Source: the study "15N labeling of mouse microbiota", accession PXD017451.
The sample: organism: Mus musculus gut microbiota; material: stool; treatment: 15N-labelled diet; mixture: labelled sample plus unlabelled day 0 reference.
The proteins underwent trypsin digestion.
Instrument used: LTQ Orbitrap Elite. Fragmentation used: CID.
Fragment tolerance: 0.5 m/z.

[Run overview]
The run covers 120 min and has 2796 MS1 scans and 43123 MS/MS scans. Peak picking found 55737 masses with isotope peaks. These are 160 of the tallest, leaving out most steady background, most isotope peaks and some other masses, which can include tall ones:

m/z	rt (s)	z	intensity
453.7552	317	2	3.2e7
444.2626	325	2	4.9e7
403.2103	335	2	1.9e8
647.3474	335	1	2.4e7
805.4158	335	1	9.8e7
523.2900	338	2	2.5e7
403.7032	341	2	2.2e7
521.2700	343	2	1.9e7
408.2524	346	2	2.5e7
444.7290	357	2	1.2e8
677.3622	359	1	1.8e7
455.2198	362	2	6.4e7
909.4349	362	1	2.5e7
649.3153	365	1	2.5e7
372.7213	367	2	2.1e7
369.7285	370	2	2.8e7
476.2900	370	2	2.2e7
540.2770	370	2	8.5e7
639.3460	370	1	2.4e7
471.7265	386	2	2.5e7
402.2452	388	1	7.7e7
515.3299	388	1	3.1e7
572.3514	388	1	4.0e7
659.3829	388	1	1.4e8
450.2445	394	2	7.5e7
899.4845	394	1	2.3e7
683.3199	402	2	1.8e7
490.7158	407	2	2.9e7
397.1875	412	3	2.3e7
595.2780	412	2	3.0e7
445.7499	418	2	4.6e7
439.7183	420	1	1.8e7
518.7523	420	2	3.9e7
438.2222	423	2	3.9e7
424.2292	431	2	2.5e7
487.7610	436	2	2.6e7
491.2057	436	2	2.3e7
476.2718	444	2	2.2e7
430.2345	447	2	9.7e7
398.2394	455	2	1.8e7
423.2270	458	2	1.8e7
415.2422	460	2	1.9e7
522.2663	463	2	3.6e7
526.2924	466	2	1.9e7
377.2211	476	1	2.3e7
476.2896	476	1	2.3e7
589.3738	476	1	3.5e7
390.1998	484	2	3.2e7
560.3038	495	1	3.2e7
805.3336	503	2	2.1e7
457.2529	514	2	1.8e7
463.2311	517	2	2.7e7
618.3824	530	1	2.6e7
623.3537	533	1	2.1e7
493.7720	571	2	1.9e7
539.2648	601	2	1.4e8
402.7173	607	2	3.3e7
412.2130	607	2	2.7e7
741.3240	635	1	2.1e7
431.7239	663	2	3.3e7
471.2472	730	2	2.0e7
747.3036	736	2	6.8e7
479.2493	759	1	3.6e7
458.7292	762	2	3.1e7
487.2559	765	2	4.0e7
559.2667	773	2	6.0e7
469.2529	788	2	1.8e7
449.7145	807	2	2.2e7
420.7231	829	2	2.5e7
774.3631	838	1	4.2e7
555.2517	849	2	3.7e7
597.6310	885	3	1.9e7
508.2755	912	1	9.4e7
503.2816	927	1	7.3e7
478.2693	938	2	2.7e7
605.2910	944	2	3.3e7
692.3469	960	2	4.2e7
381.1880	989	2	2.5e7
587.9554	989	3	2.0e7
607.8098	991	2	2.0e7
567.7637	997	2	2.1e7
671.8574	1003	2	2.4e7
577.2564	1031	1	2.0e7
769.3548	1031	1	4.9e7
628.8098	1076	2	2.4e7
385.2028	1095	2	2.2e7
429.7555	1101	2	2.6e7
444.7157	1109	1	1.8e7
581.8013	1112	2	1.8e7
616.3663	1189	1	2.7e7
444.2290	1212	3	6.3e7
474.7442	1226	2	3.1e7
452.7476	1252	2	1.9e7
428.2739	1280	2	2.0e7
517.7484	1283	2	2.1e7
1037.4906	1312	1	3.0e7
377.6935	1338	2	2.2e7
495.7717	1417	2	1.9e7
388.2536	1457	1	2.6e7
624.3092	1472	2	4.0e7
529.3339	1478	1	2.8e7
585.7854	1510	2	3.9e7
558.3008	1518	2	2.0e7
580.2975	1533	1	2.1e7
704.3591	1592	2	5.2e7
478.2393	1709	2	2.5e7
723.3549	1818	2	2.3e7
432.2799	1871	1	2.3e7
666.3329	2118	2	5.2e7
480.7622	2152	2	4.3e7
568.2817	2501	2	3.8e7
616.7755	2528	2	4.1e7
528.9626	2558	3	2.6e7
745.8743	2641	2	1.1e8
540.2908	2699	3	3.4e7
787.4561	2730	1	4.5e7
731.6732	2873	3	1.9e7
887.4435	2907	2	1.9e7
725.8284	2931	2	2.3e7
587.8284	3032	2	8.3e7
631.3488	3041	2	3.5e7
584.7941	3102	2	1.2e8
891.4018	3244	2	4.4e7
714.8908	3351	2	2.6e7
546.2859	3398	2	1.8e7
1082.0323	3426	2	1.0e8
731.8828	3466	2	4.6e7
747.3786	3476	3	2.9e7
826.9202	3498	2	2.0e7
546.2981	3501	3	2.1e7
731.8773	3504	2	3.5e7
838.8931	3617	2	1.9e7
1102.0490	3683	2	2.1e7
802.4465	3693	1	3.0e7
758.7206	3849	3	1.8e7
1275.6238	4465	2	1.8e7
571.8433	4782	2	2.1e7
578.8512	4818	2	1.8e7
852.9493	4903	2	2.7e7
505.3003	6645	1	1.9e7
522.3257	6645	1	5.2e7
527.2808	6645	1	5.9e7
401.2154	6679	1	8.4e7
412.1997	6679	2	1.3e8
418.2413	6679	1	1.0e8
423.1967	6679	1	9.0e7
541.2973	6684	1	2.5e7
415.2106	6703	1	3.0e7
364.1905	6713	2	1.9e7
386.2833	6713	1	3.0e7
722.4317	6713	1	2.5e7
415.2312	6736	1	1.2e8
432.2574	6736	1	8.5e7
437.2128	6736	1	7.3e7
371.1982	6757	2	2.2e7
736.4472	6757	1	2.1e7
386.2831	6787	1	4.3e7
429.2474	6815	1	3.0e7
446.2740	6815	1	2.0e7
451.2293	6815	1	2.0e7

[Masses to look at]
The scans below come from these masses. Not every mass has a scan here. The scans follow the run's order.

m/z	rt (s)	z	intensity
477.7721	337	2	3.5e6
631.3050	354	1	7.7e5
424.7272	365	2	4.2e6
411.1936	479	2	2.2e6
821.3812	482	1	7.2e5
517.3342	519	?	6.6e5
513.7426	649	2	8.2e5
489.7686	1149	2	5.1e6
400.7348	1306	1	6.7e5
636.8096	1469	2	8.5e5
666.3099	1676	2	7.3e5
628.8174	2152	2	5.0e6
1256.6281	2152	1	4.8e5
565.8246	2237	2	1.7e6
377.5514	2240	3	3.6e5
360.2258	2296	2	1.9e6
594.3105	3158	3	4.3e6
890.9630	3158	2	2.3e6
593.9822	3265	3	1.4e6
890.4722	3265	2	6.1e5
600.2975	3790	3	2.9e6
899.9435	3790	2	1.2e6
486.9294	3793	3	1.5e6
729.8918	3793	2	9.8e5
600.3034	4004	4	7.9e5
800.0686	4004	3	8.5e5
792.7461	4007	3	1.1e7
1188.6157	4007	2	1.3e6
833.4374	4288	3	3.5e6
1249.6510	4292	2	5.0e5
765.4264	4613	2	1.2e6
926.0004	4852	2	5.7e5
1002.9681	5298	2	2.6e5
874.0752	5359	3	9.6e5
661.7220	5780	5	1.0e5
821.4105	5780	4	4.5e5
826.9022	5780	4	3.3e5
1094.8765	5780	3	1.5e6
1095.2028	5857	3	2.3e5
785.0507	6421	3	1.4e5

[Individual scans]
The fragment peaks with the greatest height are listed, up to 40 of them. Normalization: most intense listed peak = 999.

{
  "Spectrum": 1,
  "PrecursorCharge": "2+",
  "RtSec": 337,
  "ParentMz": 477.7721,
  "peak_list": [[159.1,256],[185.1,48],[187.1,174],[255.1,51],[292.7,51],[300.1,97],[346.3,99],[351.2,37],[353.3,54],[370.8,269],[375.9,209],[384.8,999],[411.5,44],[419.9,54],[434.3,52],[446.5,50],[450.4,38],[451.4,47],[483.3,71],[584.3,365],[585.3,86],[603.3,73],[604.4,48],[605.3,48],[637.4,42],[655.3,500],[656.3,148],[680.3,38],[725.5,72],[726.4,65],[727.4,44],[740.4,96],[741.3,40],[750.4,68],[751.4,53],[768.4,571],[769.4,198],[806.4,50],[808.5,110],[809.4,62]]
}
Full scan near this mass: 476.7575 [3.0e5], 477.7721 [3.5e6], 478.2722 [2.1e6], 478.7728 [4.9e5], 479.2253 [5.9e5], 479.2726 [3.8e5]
Peak labels:
* 346.3 = y3
* 483.3 = y4
* 584.3 = y5
* 292.7 = y5 2+
* 655.3 = y6
* 768.4 = y7
* 384.8 = y7 2+
* 434.3 = y8 2+
* 187.1 = b2
* 300.1 = b3
* 680.3 = b7
* 808.5 = b8
* 637.4 = y6-H2O
* 750.4 = y7-H2O
* 375.9 = y7-H2O 2+
* 353.3 = b4-H2O
* 159.1 = a2
* 585.3 = y5 isotope
* 656.3 = y6 isotope
* 769.4 = y7 isotope
* 809.4 = b8 isotope
Sequence: SVLATHAQK, 99%

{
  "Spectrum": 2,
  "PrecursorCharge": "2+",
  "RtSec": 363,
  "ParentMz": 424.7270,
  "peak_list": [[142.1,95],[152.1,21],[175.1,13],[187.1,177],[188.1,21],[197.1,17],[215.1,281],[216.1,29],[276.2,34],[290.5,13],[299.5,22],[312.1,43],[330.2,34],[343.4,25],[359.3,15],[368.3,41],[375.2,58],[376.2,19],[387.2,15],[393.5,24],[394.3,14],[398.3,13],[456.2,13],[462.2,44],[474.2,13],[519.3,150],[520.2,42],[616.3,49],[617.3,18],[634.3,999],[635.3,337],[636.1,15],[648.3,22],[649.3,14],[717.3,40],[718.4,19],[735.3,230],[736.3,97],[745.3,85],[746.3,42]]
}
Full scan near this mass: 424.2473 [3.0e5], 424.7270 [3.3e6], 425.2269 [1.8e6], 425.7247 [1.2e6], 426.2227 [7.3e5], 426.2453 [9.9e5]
Peak labels:
* 175.1 = y1
* 276.2 = y2
* 375.2 = y3
* 462.2 = y4
* 519.3 = y5
* 634.3 = y6
* 735.3 = y7
* 368.3 = y7 2+
* 215.1 = b2
* 330.2 = b3
* 387.2 = b4
* 474.2 = b5
* 616.3 = y6-H2O
* 717.3 = y7-H2O
* 312.1 = b3-H2O
* 456.2 = b5-H2O
* 187.1 = a2
* 376.2 = y3 isotope
* 520.2 = y5 isotope
* 635.3 = y6 isotope
* 736.3 = y7 isotope
Sequence: ITDGSVTR, 99%

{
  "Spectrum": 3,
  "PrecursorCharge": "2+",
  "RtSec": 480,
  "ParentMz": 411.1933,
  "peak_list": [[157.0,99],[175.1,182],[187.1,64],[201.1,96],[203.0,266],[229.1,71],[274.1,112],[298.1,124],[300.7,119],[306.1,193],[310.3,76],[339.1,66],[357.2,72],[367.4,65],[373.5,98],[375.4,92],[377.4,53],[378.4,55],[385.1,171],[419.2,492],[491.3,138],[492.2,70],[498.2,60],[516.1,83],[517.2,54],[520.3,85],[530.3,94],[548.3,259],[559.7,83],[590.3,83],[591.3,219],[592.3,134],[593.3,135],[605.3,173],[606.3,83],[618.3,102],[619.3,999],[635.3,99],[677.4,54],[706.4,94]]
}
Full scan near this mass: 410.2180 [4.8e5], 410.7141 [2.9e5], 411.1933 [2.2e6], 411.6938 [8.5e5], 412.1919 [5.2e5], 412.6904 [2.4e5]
Peak labels:
* 306.1 = y2
* 419.2 = y3
* 548.3 = y4
* 619.3 = y5
* 310.3 = y5 2+
* 203.0 = b2
* 274.1 = b3
* 516.1 = b5
* 157.0 = y1-H2O
* 530.3 = y4-H2O
* 385.1 = b4-H2O
* 498.2 = b5-H2O
* 175.1 = y1 or a2
Sequence: SN(+0.98)AEIMR, 90%; else SDAEIMR, 5%

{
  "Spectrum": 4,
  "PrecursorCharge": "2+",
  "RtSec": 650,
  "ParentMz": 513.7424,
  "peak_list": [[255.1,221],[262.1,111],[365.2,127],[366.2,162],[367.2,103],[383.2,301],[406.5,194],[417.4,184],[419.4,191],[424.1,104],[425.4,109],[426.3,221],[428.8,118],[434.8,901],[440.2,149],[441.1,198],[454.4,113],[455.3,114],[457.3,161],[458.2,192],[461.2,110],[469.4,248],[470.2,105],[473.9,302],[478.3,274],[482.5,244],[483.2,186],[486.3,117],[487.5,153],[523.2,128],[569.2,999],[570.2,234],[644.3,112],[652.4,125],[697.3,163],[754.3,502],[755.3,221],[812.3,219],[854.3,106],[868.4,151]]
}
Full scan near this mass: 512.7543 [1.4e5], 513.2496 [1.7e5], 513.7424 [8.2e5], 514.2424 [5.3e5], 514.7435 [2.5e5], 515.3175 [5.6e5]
Peak labels:
* 383.2 = y3
* 569.2 = y4
* 697.3 = y5
* 754.3 = y6
* 868.4 = y7
* 434.8 = y7 2+
* 478.3 = y8 2+
* 458.2 = b5
* 644.3 = b6
* 365.2 = y3-H2O
* 366.2 = y3-NH3
* 440.2 = b5-H2O
* 441.1 = b5-NH3
* 854.3 = b8-NH3
* 255.1 = y2 or b3-H2O
* 570.2 = y4 isotope
Sequence: ASNGQWQVH, 99%

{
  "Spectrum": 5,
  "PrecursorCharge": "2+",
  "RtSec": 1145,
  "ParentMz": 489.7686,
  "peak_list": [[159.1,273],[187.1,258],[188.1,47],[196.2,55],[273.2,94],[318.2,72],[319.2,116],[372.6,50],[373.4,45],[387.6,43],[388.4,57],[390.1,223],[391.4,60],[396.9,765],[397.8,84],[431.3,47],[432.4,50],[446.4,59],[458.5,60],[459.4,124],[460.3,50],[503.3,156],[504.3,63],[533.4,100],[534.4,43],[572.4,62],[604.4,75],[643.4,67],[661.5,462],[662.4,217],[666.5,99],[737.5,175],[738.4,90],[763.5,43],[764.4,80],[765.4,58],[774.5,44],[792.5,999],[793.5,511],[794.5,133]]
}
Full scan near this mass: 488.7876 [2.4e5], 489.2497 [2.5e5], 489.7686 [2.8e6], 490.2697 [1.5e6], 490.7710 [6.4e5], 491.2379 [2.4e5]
Peak labels:
* 319.2 = y3
* 432.4 = y4
* 533.4 = y5
* 604.4 = y6
* 661.5 = y7
* 792.5 = y8
* 396.9 = y8 2+
* 187.1 = b2
* 318.2 = b3
* 643.4 = y7-H2O
* 774.5 = y8-H2O
* 159.1 = a2
* 534.4 = y5 isotope
* 662.4 = y7 isotope
* 793.5 = y8 isotope
Sequence: SVMGATLATK, 99%

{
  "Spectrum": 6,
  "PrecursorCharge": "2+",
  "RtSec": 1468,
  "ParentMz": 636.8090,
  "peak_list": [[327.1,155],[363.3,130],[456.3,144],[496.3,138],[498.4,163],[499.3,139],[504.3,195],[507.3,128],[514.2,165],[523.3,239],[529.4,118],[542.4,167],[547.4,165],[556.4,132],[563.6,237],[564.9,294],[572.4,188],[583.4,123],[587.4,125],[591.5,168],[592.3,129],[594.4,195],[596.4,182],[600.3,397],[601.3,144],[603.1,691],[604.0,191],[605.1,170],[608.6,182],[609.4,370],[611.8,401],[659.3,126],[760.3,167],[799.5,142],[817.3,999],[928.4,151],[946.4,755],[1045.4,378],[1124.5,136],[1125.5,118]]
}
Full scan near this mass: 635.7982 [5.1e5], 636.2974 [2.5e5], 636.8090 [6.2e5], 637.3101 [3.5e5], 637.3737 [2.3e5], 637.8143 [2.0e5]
Peak labels:
* 496.3 = y4
* 659.3 = y5
* 760.3 = y6
* 817.3 = y7
* 946.4 = y8
* 1045.4 = y9
* 523.3 = y9 2+
* 327.1 = b4
* 456.3 = b5
* 928.4 = y8-H2O
Sequence: AGVVEGTYYDAK, 99%

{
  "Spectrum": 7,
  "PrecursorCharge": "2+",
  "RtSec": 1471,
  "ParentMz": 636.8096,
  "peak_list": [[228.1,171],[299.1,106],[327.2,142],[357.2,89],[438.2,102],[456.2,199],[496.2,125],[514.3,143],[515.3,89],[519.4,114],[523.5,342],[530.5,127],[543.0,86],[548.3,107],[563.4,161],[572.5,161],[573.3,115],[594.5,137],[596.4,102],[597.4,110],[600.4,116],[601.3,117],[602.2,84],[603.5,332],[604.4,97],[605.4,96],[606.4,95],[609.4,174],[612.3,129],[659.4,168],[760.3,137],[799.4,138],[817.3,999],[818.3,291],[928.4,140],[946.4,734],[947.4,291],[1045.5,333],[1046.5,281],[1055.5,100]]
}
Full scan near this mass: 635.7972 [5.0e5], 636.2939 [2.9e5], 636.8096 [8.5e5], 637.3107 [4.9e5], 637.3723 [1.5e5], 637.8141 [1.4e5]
Same precursor as scan 6 and at about the same time. Recurring here: scan 6's b5, y4, y5, y6, y7, y8, y9 and y9 2+.
Peak labels:
* 496.2 = y4
* 659.4 = y5
* 760.3 = y6
* 817.3 = y7
* 946.4 = y8
* 1045.5 = y9
* 523.5 = y9 2+
* 601.3 = y11 2+
* 228.1 = b3
* 327.2 = b4
* 456.2 = b5
* 1055.5 = b10
* 928.4 = y8-H2O
* 438.2 = b5-H2O
* 596.4 = b7-H2O
* 299.1 = a4
* 818.3 = y7 isotope
* 947.4 = y8 isotope
* 1046.5 = y9 isotope
Sequence: AGVVEGTYYDAK, 99%

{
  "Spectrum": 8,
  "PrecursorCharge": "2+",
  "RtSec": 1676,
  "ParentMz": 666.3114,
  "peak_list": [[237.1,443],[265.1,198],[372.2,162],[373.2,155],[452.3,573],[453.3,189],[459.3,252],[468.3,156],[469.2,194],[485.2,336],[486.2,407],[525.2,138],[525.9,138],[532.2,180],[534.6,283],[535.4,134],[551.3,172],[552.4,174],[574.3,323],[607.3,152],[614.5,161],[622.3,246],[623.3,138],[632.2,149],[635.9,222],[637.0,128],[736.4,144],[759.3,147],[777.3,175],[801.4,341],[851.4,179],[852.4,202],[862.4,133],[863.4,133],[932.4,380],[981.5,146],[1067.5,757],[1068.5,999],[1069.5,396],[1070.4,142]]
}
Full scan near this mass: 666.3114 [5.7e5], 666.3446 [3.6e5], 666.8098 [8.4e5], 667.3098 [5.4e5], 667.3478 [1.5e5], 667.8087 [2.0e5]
Peak labels: no assignments
Sequence: no reliable match

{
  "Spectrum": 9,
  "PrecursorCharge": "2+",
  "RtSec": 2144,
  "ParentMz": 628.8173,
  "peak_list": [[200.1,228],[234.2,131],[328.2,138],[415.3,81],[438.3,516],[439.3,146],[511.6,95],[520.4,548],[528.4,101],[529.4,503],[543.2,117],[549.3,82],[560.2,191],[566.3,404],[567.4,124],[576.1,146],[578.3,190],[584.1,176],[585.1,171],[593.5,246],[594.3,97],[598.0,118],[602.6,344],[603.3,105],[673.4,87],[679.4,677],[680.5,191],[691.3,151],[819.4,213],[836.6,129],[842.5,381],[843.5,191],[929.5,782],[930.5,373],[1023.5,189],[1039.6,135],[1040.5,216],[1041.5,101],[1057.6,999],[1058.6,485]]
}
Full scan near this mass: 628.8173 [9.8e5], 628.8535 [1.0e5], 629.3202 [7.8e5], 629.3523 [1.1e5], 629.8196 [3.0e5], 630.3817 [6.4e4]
Peak labels:
* 234.2 = y2
* 438.3 = y4
* 566.3 = y5
* 679.4 = y6
* 842.5 = y7
* 929.5 = y8
* 1057.6 = y9
* 529.4 = y9 2+
* 593.5 = y10 2+
* 200.1 = b2
* 328.2 = b3
* 415.3 = b4
* 578.3 = b5
* 691.3 = b6
* 819.4 = b7
* 1023.5 = b9
* 549.3 = y5-NH3
* 1039.6 = y9-H2O
* 1040.5 = y9-NH3
* 520.4 = y9-H2O 2+
* 560.2 = b5-H2O
* 673.4 = b6-H2O
* 439.3 = y4 isotope
* 567.4 = y5 isotope
* 680.5 = y6 isotope
* 843.5 = y7 isotope
* 930.5 = y8 isotope
* 1041.5 = y9-NH3 isotope
* 1058.6 = y9 isotope
Sequence: AQQSYLQGFSK, 99%

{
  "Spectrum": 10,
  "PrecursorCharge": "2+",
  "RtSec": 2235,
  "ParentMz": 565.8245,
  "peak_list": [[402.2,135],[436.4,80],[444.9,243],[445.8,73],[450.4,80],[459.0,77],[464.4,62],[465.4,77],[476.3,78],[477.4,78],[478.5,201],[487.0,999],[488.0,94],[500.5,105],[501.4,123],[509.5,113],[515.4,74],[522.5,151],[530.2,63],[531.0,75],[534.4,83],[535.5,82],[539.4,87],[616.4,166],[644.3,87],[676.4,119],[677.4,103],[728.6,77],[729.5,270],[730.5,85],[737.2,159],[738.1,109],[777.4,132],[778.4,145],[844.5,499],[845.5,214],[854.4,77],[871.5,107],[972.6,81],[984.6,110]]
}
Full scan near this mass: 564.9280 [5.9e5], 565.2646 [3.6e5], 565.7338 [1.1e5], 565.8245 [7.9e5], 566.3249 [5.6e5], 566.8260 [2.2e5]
Peak labels:
* 616.4 = y5
* 729.5 = y6
* 844.5 = y7
* 972.6 = y8
* 487.0 = y8 2+
* 522.5 = y9 2+
* 402.2 = b4
* 515.4 = b5
* 644.3 = b6
* 871.5 = b8
* 436.4 = b8 2+
* 984.6 = b9
* 854.4 = b8-NH3
* 730.5 = y6 isotope
* 845.5 = y7 isotope
Sequence: SAKDIENLIK, 99%

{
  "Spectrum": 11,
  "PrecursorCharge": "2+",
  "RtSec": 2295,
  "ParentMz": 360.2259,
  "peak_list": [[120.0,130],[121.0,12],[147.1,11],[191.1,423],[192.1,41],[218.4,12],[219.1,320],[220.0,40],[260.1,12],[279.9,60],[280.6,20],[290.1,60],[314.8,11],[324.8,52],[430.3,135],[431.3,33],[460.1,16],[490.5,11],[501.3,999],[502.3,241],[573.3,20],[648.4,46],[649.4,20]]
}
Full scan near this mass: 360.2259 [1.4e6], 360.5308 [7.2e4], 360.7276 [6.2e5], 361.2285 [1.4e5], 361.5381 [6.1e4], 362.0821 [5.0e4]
Peak labels:
* 260.1 = y2
* 501.3 = y5
* 648.4 = y6
* 324.8 = y6 2+
* 219.1 = b2
* 573.3 = b6
* 191.1 = a2
* 120.0 = immonium F
* 502.3 = y5 isotope
* 649.4 = y6 isotope
Sequence: AFGALLK, 70%

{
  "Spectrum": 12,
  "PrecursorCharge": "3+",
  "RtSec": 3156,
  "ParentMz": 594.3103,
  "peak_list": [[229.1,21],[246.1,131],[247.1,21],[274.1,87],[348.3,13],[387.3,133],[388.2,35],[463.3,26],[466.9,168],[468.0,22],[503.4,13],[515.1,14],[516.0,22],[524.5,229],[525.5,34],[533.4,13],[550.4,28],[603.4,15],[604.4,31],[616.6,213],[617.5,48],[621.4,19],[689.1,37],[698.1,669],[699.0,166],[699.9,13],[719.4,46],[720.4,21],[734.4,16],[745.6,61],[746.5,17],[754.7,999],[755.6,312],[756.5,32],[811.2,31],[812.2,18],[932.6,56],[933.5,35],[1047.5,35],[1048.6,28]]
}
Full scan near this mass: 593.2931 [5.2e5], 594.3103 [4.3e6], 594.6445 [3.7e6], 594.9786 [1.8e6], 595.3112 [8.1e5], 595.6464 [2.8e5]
Peak labels:
* 604.4 = y5
* 719.4 = y6
* 932.6 = y9
* 466.9 = y9 2+
* 1047.5 = y10
* 524.5 = y10 2+
* 616.6 = y12 2+
* 698.1 = y13 2+
* 754.7 = y14 2+
* 811.2 = y15 2+
* 274.1 = b2
* 387.3 = b3
* 550.4 = b4
* 621.4 = b5
* 734.4 = b6
* 246.1 = a2
* 388.2 = b3 isotope
* 720.4 = y6 isotope
* 933.5 = y9 isotope
* 1048.6 = y10 isotope
Sequence: C(+57.02)LLYALN(+0.98)GGVDEVTKK, 95%

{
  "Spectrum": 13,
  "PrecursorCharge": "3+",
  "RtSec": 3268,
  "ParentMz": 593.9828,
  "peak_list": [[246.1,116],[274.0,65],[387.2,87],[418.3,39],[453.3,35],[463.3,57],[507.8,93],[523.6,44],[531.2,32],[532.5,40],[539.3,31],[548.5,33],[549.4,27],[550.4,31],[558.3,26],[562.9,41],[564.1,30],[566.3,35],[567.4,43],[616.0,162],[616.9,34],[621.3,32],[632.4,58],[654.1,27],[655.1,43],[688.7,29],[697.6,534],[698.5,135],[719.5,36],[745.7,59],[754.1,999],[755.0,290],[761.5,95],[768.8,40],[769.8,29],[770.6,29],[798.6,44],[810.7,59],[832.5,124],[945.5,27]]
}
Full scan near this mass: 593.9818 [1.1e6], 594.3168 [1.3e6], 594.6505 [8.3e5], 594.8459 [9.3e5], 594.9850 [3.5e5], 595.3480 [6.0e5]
Against scan 12, this peptide measures about 0.98 Da lighter. Shared peaks include scan 12's b2, b3, b4, b5 and y6.
Peak labels:
* 719.5 = y6
* 616.0 = y12 2+
* 697.6 = y13 2+
* 754.1 = y14 2+
* 810.7 = y15 2+
* 274.0 = b2
* 387.2 = b3
* 550.4 = b4
* 621.3 = b5
* 453.3 = b8 2+
* 531.2 = b10 2+
* 246.1 = a2
Sequence: C(+57.02)LLYALNGGVDEVTKK, 90%

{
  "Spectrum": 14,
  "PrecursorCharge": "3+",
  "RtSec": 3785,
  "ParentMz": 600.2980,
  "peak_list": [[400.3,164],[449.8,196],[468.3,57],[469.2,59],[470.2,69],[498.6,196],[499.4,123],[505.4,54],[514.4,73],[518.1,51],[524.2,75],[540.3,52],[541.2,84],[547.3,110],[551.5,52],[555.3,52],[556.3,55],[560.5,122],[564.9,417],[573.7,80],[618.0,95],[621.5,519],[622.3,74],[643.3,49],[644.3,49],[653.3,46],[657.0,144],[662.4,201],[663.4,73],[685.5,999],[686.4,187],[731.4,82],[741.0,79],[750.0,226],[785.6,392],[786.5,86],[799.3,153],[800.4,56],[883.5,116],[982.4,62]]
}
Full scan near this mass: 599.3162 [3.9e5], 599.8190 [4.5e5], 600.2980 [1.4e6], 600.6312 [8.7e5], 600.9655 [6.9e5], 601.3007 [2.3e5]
Peak labels:
* 547.3 = y4
* 662.4 = y5
* 799.3 = y6
* 400.3 = y6 2+
* 449.8 = y7 2+
* 514.4 = y8 2+
* 564.9 = y9 2+
* 621.5 = y10 2+
* 657.0 = y11 2+
* 685.5 = y12 2+
* 750.0 = y13 2+
* 785.6 = y14 2+
* 469.2 = b5-H2O
* 470.2 = b5-NH3
* 540.3 = b6-H2O
* 541.2 = b6-NH3
* 653.3 = b7-H2O
* 883.5 = b9-H2O
* 560.5 = b11-H2O 2+
* 618.0 = b12-H2O 2+
* 663.4 = y5 isotope
* 800.4 = y6 isotope
Sequence: QTAEGALTEVHDMLQR, 99%

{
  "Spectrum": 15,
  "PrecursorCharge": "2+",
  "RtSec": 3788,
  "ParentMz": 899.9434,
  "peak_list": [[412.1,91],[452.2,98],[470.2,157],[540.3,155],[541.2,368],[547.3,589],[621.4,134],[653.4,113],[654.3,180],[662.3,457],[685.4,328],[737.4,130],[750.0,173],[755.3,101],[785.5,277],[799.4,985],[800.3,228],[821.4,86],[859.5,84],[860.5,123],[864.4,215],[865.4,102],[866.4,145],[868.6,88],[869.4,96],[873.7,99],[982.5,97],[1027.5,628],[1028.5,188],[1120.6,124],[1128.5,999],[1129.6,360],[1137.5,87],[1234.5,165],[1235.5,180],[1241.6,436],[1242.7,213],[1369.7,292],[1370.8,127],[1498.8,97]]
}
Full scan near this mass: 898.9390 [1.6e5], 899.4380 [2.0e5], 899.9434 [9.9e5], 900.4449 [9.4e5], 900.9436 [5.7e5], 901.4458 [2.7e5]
Same neutral mass as scan 14, at another charge and at about the same time. Recurring here: that scan's y4, y5, y6, y10 2+, y12 2+, y13 2+ and y14 2+.
Peak labels:
* 547.3 = y4
* 662.3 = y5
* 799.4 = y6
* 1027.5 = y8
* 1128.5 = y9
* 1241.6 = y10
* 621.4 = y10 2+
* 1369.7 = y12
* 685.4 = y12 2+
* 1498.8 = y13
* 750.0 = y13 2+
* 785.5 = y14 2+
* 1137.5 = b11
* 412.1 = b4-H2O
* 470.2 = b5-NH3
* 540.3 = b6-H2O
* 541.2 = b6-NH3
* 653.4 = b7-H2O
* 654.3 = b7-NH3
* 755.3 = b8-NH3
* 982.5 = b10-H2O
* 1120.6 = b11-NH3
* 1234.5 = b12-H2O
* 1235.5 = b12-NH3
* 800.3 = y6 isotope
* 1028.5 = y8 isotope
* 1129.6 = y9 isotope
* 1242.7 = y10 isotope
* 1370.8 = y12 isotope
Sequence: QTAEGALTEVHDMLQR, 99%

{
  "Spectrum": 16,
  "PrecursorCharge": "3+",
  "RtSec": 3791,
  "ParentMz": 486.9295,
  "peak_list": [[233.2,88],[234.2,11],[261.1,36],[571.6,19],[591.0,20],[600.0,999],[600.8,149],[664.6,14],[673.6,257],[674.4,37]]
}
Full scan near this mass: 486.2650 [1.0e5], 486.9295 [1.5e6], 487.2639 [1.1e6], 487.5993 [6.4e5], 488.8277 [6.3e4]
Peak labels:
* 600.0 = y10 2+
* 673.6 = y11 2+
* 261.1 = b2
* 591.0 = y10-H2O 2+
* 233.2 = a2
Sequence: LFGSNRFETLFK, 85%

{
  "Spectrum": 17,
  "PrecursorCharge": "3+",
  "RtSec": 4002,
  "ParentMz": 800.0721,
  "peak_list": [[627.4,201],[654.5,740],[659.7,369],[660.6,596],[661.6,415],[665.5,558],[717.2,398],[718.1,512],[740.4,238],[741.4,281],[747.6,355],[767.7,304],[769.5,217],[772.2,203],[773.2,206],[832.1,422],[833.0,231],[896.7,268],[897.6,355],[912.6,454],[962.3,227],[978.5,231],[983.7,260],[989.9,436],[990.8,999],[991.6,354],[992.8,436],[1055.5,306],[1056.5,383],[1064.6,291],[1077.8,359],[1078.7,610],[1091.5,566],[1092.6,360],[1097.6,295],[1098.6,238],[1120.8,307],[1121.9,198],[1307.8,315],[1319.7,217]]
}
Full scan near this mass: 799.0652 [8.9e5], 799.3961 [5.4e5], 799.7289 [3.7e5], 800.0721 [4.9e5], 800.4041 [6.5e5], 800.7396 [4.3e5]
Peak labels:
* 627.4 = y5
* 740.4 = y6
* 912.6 = y8
* 983.7 = y9
* 1097.6 = y10
* 1307.8 = y12
* 654.5 = y12 2+
* 992.8 = y18 2+
* 978.5 = b9
* 1091.5 = b10
* 1092.6 = b10 isotope
* 1098.6 = y10 isotope
Sequence: GVEEGQEQVIPINAGDLFVHPK and a sodium ion in place of a proton (+21.982 Da), position not fixed by the fragments, 40%

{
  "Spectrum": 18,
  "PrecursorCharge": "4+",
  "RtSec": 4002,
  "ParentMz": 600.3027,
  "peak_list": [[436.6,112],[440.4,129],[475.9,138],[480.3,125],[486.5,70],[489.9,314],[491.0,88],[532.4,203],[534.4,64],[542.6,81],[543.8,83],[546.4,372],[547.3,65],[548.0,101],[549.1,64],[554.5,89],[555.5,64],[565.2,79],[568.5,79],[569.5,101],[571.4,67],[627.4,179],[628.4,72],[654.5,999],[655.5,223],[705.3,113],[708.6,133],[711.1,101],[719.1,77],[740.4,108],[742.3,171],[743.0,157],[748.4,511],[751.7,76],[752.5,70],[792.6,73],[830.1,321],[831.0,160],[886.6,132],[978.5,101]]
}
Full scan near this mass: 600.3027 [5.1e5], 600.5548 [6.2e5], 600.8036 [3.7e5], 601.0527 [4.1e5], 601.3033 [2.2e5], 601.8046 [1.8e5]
Peak labels:
* 480.3 = y4
* 627.4 = y5
* 740.4 = y6
* 654.5 = y12 2+
* 711.1 = y13 2+
* 705.3 = y19 3+
* 748.4 = y20 3+
* 978.5 = b9
* 489.9 = b9 2+
* 546.4 = b10 2+
* 708.6 = b13 2+
* 830.1 = b16 2+
* 886.6 = b17 2+
* 628.4 = y5 isotope
Sequence: GVEEGQEQVIPINAGDLFVHPK, carrying a sodium ion in place of a proton (+21.982 Da) at an undetermined site, 40%

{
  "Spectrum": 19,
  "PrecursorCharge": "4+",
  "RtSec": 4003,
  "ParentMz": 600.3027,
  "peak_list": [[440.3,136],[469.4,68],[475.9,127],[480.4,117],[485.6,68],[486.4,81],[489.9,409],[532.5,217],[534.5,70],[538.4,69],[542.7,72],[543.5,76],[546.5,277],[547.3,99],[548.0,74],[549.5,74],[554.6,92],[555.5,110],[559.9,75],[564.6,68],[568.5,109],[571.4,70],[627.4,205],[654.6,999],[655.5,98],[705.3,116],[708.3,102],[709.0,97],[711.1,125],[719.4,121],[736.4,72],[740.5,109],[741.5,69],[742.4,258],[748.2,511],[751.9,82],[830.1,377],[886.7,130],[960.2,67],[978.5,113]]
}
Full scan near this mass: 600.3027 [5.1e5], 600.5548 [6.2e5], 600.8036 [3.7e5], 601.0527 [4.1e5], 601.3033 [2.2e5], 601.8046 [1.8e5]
Peak labels:
* 480.4 = y4
* 627.4 = y5
* 740.5 = y6
* 549.5 = y10 2+
* 654.6 = y12 2+
* 711.1 = y13 2+
* 705.3 = y19 3+
* 748.2 = y20 3+
* 978.5 = b9
* 489.9 = b9 2+
* 708.3 = b13 2+
* 830.1 = b16 2+
* 886.7 = b17 2+
Sequence: GVEEGQEQVIPINAGDLFVHPK + a sodium ion in place of a proton (+21.982 Da) (site open), 40%

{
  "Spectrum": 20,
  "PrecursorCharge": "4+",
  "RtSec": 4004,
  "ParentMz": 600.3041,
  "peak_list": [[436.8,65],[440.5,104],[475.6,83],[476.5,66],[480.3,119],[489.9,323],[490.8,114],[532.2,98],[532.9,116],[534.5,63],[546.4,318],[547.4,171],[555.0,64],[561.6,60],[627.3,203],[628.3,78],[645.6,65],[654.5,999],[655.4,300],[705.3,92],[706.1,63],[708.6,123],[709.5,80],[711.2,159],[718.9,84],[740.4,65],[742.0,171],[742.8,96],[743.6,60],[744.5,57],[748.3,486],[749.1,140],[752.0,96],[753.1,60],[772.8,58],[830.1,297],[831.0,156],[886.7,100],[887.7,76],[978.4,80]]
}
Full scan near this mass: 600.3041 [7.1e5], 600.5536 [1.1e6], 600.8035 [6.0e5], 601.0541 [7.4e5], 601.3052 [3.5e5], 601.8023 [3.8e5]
Peak labels:
* 480.3 = y4
* 627.3 = y5
* 740.4 = y6
* 654.5 = y12 2+
* 711.2 = y13 2+
* 748.3 = y20 3+
* 978.4 = b9
* 489.9 = b9 2+
* 546.4 = b10 2+
* 708.6 = b13 2+
* 830.1 = b16 2+
* 886.7 = b17 2+
* 628.3 = y5 isotope
Sequence: GVEEGQEQVIPINAGDLFVHPK with a sodium ion in place of a proton (+21.982 Da) (unlocalised), 40%

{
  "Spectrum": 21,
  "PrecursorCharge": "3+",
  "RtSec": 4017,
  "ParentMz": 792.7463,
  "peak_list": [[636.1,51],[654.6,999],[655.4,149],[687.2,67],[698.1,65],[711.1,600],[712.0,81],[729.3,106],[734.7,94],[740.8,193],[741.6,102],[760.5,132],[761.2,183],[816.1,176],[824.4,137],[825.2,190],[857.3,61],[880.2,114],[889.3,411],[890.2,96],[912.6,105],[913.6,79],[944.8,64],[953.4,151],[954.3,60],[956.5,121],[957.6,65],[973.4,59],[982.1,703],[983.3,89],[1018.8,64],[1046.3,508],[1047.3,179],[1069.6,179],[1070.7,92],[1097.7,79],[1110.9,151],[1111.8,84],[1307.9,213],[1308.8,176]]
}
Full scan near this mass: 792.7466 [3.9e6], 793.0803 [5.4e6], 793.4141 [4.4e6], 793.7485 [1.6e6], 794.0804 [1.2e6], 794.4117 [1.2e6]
Peak labels:
* 912.6 = y8
* 1097.7 = y10
* 1307.9 = y12
* 654.6 = y12 2+
* 711.1 = y13 2+
* 760.5 = y14 2+
* 824.4 = y15 2+
* 889.3 = y16 2+
* 953.4 = y17 2+
* 636.1 = y17 3+
* 1046.3 = y19 2+
* 1110.9 = y20 2+
* 740.8 = y20 3+
* 729.3 = b7
* 857.3 = b8
* 956.5 = b9
* 1069.6 = b10
* 880.2 = y16-H2O 2+
* 913.6 = y8 isotope
* 957.6 = b9 isotope
* 1070.7 = b10 isotope
* 1308.8 = y12 isotope
Sequence: GVEEGQEQVIPINAGDLFVHPK, 99%

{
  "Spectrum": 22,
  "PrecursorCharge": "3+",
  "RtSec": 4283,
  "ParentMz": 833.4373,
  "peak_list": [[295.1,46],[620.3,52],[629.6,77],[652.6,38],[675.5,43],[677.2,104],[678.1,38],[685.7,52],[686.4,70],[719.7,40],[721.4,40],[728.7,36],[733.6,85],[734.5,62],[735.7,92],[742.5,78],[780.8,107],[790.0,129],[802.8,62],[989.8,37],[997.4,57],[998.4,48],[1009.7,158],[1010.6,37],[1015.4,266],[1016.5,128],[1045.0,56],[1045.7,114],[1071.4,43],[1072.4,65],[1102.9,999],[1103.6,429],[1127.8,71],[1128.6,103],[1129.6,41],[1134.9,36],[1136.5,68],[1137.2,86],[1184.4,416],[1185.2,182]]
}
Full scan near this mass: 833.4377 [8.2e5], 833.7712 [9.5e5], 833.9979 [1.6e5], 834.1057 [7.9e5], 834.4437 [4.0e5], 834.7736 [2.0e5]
Peak labels:
* 295.1 = y2
* 1015.4 = y9
* 1128.6 = y10
* 728.7 = y13 2+
* 1136.5 = y20 2+
* 742.5 = b13 2+
* 1009.7 = b18 2+
* 1045.0 = b19 2+
* 1102.9 = b20 2+
* 735.7 = b20 3+
* 1184.4 = b21 2+
* 997.4 = y9-H2O
* 620.3 = b11-H2O 2+
* 733.6 = b13-H2O 2+
* 790.0 = b21 3+ or y21-H2O 3+
* 1016.5 = y9 isotope
* 1129.6 = y10 isotope
Sequence: ILEFNSKPNTLLLPNHADADYL, 99%

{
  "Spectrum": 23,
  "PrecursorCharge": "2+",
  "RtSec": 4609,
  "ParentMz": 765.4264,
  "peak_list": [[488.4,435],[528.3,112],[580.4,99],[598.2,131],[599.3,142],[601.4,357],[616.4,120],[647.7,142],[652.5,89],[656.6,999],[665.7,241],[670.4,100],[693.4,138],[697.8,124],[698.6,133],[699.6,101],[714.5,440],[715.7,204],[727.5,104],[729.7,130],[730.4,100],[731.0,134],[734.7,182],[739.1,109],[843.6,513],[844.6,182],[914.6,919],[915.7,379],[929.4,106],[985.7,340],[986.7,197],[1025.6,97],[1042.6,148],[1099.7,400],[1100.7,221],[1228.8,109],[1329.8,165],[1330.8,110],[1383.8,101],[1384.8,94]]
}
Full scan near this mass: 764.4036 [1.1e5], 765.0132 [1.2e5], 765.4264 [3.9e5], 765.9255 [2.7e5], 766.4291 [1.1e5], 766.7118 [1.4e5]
Peak labels:
* 488.4 = y4
* 914.6 = y9
* 985.7 = y10
* 1100.7 = y11
* 1228.8 = y12
* 1329.8 = y13
* 665.7 = y13 2+
* 1042.6 = b11
* 1383.8 = b14
* 656.6 = y13-H2O 2+
* 599.3 = b6-NH3
* 1025.6 = b11-NH3
* 528.3 = b5-NH3 or y5-NH3
* 616.4 = b6 or y6
* 915.7 = y9 isotope
* 986.7 = y10 isotope
* 1330.8 = y13 isotope
* 1384.8 = b14 isotope
Sequence: Q(+0.98)ATKDAGKIAGLEVK, 65%

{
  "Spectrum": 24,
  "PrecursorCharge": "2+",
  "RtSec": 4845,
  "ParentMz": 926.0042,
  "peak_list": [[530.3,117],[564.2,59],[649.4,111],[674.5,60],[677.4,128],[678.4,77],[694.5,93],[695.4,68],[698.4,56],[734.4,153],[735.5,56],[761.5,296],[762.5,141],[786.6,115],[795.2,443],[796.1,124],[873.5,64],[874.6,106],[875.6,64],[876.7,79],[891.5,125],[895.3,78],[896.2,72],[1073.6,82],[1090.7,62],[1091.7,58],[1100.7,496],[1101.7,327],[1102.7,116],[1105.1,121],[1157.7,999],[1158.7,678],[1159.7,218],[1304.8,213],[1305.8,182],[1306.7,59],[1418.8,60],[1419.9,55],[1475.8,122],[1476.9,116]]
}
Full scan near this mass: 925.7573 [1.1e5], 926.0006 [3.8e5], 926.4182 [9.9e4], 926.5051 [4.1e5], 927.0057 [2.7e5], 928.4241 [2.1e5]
Peak labels:
* 674.5 = y6
* 761.5 = y7
* 874.6 = y8
* 1100.7 = y10
* 1157.7 = y11
* 1304.8 = y12
* 1418.8 = y13
* 1475.8 = y14
* 795.2 = y15 2+
* 876.7 = y16 2+
* 694.5 = b6
* 1090.7 = b10
* 1306.7 = b12
* 530.3 = b5-NH3
* 677.4 = b6-NH3
* 734.4 = b7-NH3
* 1073.6 = b10-NH3
* 735.5 = b7-NH3 isotope
* 762.5 = y7 isotope
* 875.6 = y8 isotope
* 1101.7 = y10 isotope
* 1158.7 = y11 isotope
* 1305.8 = y12 isotope
* 1419.9 = y13 isotope
* 1476.9 = y14 isotope
Sequence: VYLGNFGPEISETLLAK, 90%

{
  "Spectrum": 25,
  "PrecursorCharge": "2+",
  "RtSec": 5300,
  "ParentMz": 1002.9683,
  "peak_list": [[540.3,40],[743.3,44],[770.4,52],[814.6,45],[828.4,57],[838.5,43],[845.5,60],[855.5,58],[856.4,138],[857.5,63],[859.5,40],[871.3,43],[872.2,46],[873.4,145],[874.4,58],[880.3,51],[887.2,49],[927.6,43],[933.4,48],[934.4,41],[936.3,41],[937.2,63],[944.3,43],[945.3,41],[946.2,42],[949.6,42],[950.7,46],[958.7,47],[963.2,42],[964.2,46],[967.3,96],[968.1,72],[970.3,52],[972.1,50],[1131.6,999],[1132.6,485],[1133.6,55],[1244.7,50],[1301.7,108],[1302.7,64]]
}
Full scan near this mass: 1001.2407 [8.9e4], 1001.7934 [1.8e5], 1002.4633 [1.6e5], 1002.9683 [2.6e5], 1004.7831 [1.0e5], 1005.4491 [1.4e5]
Peak labels: no assignments
Sequence: no reliable match

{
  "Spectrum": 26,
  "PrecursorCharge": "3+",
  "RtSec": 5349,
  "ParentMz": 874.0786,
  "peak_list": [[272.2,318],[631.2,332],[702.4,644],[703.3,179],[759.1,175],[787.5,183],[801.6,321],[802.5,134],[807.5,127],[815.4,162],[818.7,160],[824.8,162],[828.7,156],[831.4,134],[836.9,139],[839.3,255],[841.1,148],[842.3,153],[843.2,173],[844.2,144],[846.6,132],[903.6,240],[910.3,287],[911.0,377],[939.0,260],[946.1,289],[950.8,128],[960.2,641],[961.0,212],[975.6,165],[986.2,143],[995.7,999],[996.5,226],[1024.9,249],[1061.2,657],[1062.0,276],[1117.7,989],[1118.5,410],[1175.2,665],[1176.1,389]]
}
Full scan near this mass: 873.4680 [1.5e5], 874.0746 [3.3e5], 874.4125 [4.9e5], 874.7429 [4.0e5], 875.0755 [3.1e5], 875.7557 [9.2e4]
Peak labels:
* 272.2 = y2
* 702.4 = y6
* 801.6 = y7
* 842.3 = y15 2+
* 1024.9 = y18 2+
* 787.5 = b7
* 960.2 = b17 2+
* 1061.2 = b19 2+
* 1117.7 = b20 2+
* 1175.2 = b21 2+
* 631.2 = y5 or b11 2+
* 995.7 = b18 2+ or b9
* 703.3 = y6 isotope
* 802.5 = y7 isotope
Sequence: IAC(+57.02)DLVDEGHKTEEEAVAMIDPR and a sodium ion in place of a proton (+21.982 Da), position not fixed by the fragments, 40%

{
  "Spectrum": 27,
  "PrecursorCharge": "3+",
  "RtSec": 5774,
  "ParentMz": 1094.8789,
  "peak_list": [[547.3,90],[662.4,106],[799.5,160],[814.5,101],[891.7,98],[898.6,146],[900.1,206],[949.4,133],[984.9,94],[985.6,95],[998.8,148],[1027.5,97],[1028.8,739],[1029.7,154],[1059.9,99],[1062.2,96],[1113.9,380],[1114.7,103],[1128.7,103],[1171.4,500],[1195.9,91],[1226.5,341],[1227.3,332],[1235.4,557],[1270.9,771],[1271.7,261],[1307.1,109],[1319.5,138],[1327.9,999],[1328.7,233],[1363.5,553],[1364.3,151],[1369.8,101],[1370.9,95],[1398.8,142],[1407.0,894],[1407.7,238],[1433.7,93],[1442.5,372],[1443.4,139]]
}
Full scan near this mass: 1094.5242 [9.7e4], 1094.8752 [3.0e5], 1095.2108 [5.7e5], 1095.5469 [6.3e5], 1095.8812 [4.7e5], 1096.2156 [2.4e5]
Compared with scan 15, the neutral mass is about 1483.74 Da heavier. Recurring here: scan 15's y4, y5, y6, y8, y9 and y12. Shifted by that mass, divided by the ion's charge: that scan's y10 2+ to 1363.5 (y26 2+ here).
Peak labels:
* 547.3 = y4
* 662.4 = y5
* 799.5 = y6
* 898.6 = y7
* 1027.5 = y8
* 1128.7 = y9
* 1369.8 = y12
* 900.1 = y16 2+
* 1028.8 = y19 2+
* 1113.9 = y21 2+
* 1171.4 = y22 2+
* 1235.4 = y23 2+
* 1270.9 = y24 2+
* 1327.9 = y25 2+
* 1363.5 = y26 2+
* 1407.0 = y27 2+
* 1442.5 = y28 2+
* 814.5 = b9
* 1370.9 = y12 isotope
Sequence: GLTQASANAQDGISAVQTAEGALTEVHDMLQR, 99%

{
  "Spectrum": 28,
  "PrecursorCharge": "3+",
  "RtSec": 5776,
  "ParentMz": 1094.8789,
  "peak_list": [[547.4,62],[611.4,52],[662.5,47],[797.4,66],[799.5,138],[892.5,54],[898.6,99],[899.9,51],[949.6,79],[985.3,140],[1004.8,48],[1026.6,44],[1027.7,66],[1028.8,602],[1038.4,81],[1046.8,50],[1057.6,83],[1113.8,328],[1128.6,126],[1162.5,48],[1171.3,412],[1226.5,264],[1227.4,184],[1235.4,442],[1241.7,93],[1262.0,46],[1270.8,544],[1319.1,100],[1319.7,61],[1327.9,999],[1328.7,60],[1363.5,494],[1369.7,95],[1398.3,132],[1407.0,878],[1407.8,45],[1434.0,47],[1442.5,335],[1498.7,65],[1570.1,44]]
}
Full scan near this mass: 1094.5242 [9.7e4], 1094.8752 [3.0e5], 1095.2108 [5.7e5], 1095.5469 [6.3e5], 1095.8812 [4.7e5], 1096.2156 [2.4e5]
The same precursor as scan 27 and at about the same time. The peaks in common include scan 27's y21 2+, y22 2+, y23 2+, y24 2+, y25 2+, y26 2+, y27 2+ and y28 2+.
Peak labels:
* 547.4 = y4
* 662.5 = y5
* 799.5 = y6
* 898.6 = y7
* 1027.7 = y8
* 1128.6 = y9
* 1241.7 = y10
* 1369.7 = y12
* 949.6 = y17 2+
* 985.3 = y18 2+
* 1028.8 = y19 2+
* 1113.8 = y21 2+
* 1171.3 = y22 2+
* 1235.4 = y23 2+
* 1270.8 = y24 2+
* 1327.9 = y25 2+
* 1363.5 = y26 2+
* 1407.0 = y27 2+
* 1442.5 = y28 2+
* 1004.8 = y29 3+
* 1038.4 = y30 3+
* 1057.6 = b11
* 611.4 = b7-H2O
* 797.4 = b9-NH3
* 1226.5 = y23-H2O 2+ or y23-NH3 2+
* 1319.1 = y25-H2O 2+ or y25-NH3 2+
Sequence: GLTQASANAQDGISAVQTAEGALTEVHDMLQR, 99%

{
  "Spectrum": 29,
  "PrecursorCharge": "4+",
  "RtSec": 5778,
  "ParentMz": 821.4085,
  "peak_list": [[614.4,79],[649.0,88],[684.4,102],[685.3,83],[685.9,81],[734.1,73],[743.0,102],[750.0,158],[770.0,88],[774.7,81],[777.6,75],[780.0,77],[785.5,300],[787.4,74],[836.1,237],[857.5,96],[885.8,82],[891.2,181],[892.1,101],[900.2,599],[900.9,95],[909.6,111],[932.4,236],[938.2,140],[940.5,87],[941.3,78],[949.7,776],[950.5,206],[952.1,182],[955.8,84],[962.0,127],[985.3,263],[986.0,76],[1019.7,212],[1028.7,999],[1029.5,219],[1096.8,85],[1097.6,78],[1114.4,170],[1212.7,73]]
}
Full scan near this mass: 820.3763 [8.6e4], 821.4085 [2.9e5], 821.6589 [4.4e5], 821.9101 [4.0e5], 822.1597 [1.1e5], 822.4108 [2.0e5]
Same neutral mass as scan 28, at another charge and at about the same time. Recurring here: scan 28's y17 2+, y18 2+ and y19 2+.
Peak labels:
* 750.0 = y13 2+
* 785.5 = y14 2+
* 836.1 = y15 2+
* 900.2 = y16 2+
* 949.7 = y17 2+
* 985.3 = y18 2+
* 1028.7 = y19 2+
* 962.0 = y28 3+
* 1114.4 = b12
* 614.4 = b13 2+
* 857.5 = b18 2+
* 986.0 = b21 2+
* 734.1 = b16-H2O 2+
* 743.0 = b16 2+ or y21 3+
Sequence: GLTQASANAQDGISAVQTAEGALTEVHDMLQR, 90%

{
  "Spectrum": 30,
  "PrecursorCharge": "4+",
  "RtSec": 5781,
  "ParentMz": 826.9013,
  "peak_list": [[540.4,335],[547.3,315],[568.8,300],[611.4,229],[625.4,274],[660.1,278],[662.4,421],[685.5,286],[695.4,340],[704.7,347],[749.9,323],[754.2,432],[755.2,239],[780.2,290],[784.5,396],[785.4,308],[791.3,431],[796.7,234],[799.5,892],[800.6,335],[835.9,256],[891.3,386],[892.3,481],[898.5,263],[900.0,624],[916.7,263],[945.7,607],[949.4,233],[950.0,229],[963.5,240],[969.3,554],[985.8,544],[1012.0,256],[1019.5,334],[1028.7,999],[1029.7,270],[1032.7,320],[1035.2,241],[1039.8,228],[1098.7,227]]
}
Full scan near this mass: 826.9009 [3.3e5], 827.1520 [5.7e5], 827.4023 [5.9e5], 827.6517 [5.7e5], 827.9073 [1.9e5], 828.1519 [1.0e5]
Against scan 27, this peptide measures about 21.96 Da heavier. Shared peaks include scan 27's y4, y5, y6, y7, y16 2+ and y19 2+.
Peak labels:
* 547.3 = y4
* 662.4 = y5
* 799.5 = y6
* 898.5 = y7
* 685.5 = y12 2+
* 835.9 = y15 2+
* 900.0 = y16 2+
* 949.4 = y17 2+
* 1028.7 = y19 2+
* 916.7 = y26 3+
* 945.7 = y27 3+
* 1012.0 = y29 3+
* 754.2 = b16 2+
* 1032.7 = b22 2+
* 611.4 = b7-H2O
* 800.6 = y6 isotope
Sequence: GLTQASANAQDGISAVQTAEGALTEVHDMLQR + a sodium ion in place of a proton (+21.982 Da) (site open), 90%

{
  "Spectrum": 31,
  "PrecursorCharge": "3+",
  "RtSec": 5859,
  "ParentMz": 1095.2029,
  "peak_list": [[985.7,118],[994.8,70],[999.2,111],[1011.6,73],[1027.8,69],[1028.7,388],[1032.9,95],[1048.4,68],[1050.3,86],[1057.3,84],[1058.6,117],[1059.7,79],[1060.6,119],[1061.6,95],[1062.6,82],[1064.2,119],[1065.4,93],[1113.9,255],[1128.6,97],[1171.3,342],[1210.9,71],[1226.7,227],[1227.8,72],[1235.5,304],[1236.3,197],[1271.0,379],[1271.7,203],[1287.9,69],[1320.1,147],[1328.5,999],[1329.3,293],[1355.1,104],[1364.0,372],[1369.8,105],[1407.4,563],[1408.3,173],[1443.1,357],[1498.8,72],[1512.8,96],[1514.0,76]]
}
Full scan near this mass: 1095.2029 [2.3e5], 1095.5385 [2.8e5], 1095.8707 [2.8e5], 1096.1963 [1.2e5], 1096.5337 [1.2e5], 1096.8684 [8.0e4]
Compared with scan 27, this peptide measures about 0.97 Da heavier. The peaks in common include scan 27's y9, y12, y19 2+, y21 2+, y22 2+, y23 2+, y24 2+ and y27 2+.
Peak labels:
* 1128.6 = y9
* 1369.8 = y12
* 1498.8 = y13
* 985.7 = y18 2+
* 1028.7 = y19 2+
* 1113.9 = y21 2+
* 1171.3 = y22 2+
* 1235.5 = y23 2+
* 1271.0 = y24 2+
* 1328.5 = y25 2+
* 1364.0 = y26 2+
* 1407.4 = y27 2+
* 1443.1 = y28 2+
* 1057.3 = b11
* 1226.7 = y23-H2O 2+
Sequence: GLTQASANAQDGISAVQ(+0.98)TAEGALTEVHDMLQR, 55%; else GLTQASANAQ(+0.98)DGISAVQTAEGALTEVHDMLQR, 15%; else GLTQASAN(+0.98)AQDGISAVQTAEGALTEVHDMLQR, 5%

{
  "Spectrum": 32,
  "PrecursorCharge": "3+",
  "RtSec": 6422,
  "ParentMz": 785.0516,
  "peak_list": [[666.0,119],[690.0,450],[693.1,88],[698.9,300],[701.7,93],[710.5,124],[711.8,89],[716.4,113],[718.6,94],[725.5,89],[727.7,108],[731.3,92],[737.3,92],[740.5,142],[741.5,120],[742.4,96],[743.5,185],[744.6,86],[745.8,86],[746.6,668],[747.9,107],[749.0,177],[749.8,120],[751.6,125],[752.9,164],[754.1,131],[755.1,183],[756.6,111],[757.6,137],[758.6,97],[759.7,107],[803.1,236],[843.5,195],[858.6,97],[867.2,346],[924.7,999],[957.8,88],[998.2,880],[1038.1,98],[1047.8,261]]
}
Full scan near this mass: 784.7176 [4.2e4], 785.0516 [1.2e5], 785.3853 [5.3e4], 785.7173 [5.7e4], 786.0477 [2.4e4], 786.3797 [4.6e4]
Peak labels:
* 690.0 = y11 2+
* 746.6 = y12 2+
* 803.1 = y13 2+
* 867.2 = y14 2+
* 924.7 = y15 2+
* 998.2 = y16 2+
* 1047.8 = y17 2+
* 698.9 = y17 3+
Sequence: EEVFDQILSDYDKALEYFK via the M+1 peak, 90%

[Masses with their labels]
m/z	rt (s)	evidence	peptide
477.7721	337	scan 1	SVLATHAQK
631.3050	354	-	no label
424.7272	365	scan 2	ITDGSVTR
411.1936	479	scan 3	SN(+0.98)AEIMR
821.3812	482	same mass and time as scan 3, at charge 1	SN(+0.98)AEIMR
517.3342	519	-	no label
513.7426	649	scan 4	ASNGQWQVH
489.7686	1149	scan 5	SVMGATLATK
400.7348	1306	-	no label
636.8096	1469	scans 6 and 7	AGVVEGTYYDAK
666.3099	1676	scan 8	no label
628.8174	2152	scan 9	AQQSYLQGFSK
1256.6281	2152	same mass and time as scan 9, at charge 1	AQQSYLQGFSK
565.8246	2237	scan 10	SAKDIENLIK
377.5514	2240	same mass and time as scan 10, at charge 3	SAKDIENLIK
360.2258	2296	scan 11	AFGALLK (uncertain)
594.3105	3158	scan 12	C(+57.02)LLYALN(+0.98)GGVDEVTKK
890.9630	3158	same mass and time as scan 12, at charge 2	C(+57.02)LLYALN(+0.98)GGVDEVTKK
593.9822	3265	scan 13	C(+57.02)LLYALNGGVDEVTKK
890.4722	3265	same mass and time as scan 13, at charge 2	C(+57.02)LLYALNGGVDEVTKK
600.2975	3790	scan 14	QTAEGALTEVHDMLQR
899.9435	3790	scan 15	QTAEGALTEVHDMLQR
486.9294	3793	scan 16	LFGSNRFETLFK
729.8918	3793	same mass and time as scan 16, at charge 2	LFGSNRFETLFK
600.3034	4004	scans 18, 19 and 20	GVEEGQEQVIPINAGDLFVHPK, carrying a sodium ion in place of a proton (+21.982 Da) at an undetermined site (only a guess)
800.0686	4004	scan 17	GVEEGQEQVIPINAGDLFVHPK and a sodium ion in place of a proton (+21.982 Da), position not fixed by the fragments (only a guess)
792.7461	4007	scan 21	GVEEGQEQVIPINAGDLFVHPK
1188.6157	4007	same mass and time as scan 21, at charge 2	GVEEGQEQVIPINAGDLFVHPK
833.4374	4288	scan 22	ILEFNSKPNTLLLPNHADADYL
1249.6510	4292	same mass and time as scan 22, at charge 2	ILEFNSKPNTLLLPNHADADYL
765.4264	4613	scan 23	Q(+0.98)ATKDAGKIAGLEVK (uncertain)
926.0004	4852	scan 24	VYLGNFGPEISETLLAK
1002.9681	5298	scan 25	no label
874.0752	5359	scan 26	IAC(+57.02)DLVDEGHKTEEEAVAMIDPR with a sodium ion in place of a proton (+21.982 Da) (unlocalised) (only a guess)
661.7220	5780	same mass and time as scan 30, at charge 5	GLTQASANAQDGISAVQTAEGALTEVHDMLQR with a sodium ion in place of a proton (+21.982 Da) (unlocalised)
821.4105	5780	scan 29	GLTQASANAQDGISAVQTAEGALTEVHDMLQR
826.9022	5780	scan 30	GLTQASANAQDGISAVQTAEGALTEVHDMLQR with a sodium ion in place of a proton (+21.982 Da) (unlocalised)
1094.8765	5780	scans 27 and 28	GLTQASANAQDGISAVQTAEGALTEVHDMLQR
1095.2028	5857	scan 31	GLTQASANAQDGISAVQ(+0.98)TAEGALTEVHDMLQR (uncertain)
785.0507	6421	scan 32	EEVFDQILSDYDKALEYFK via the M+1 peak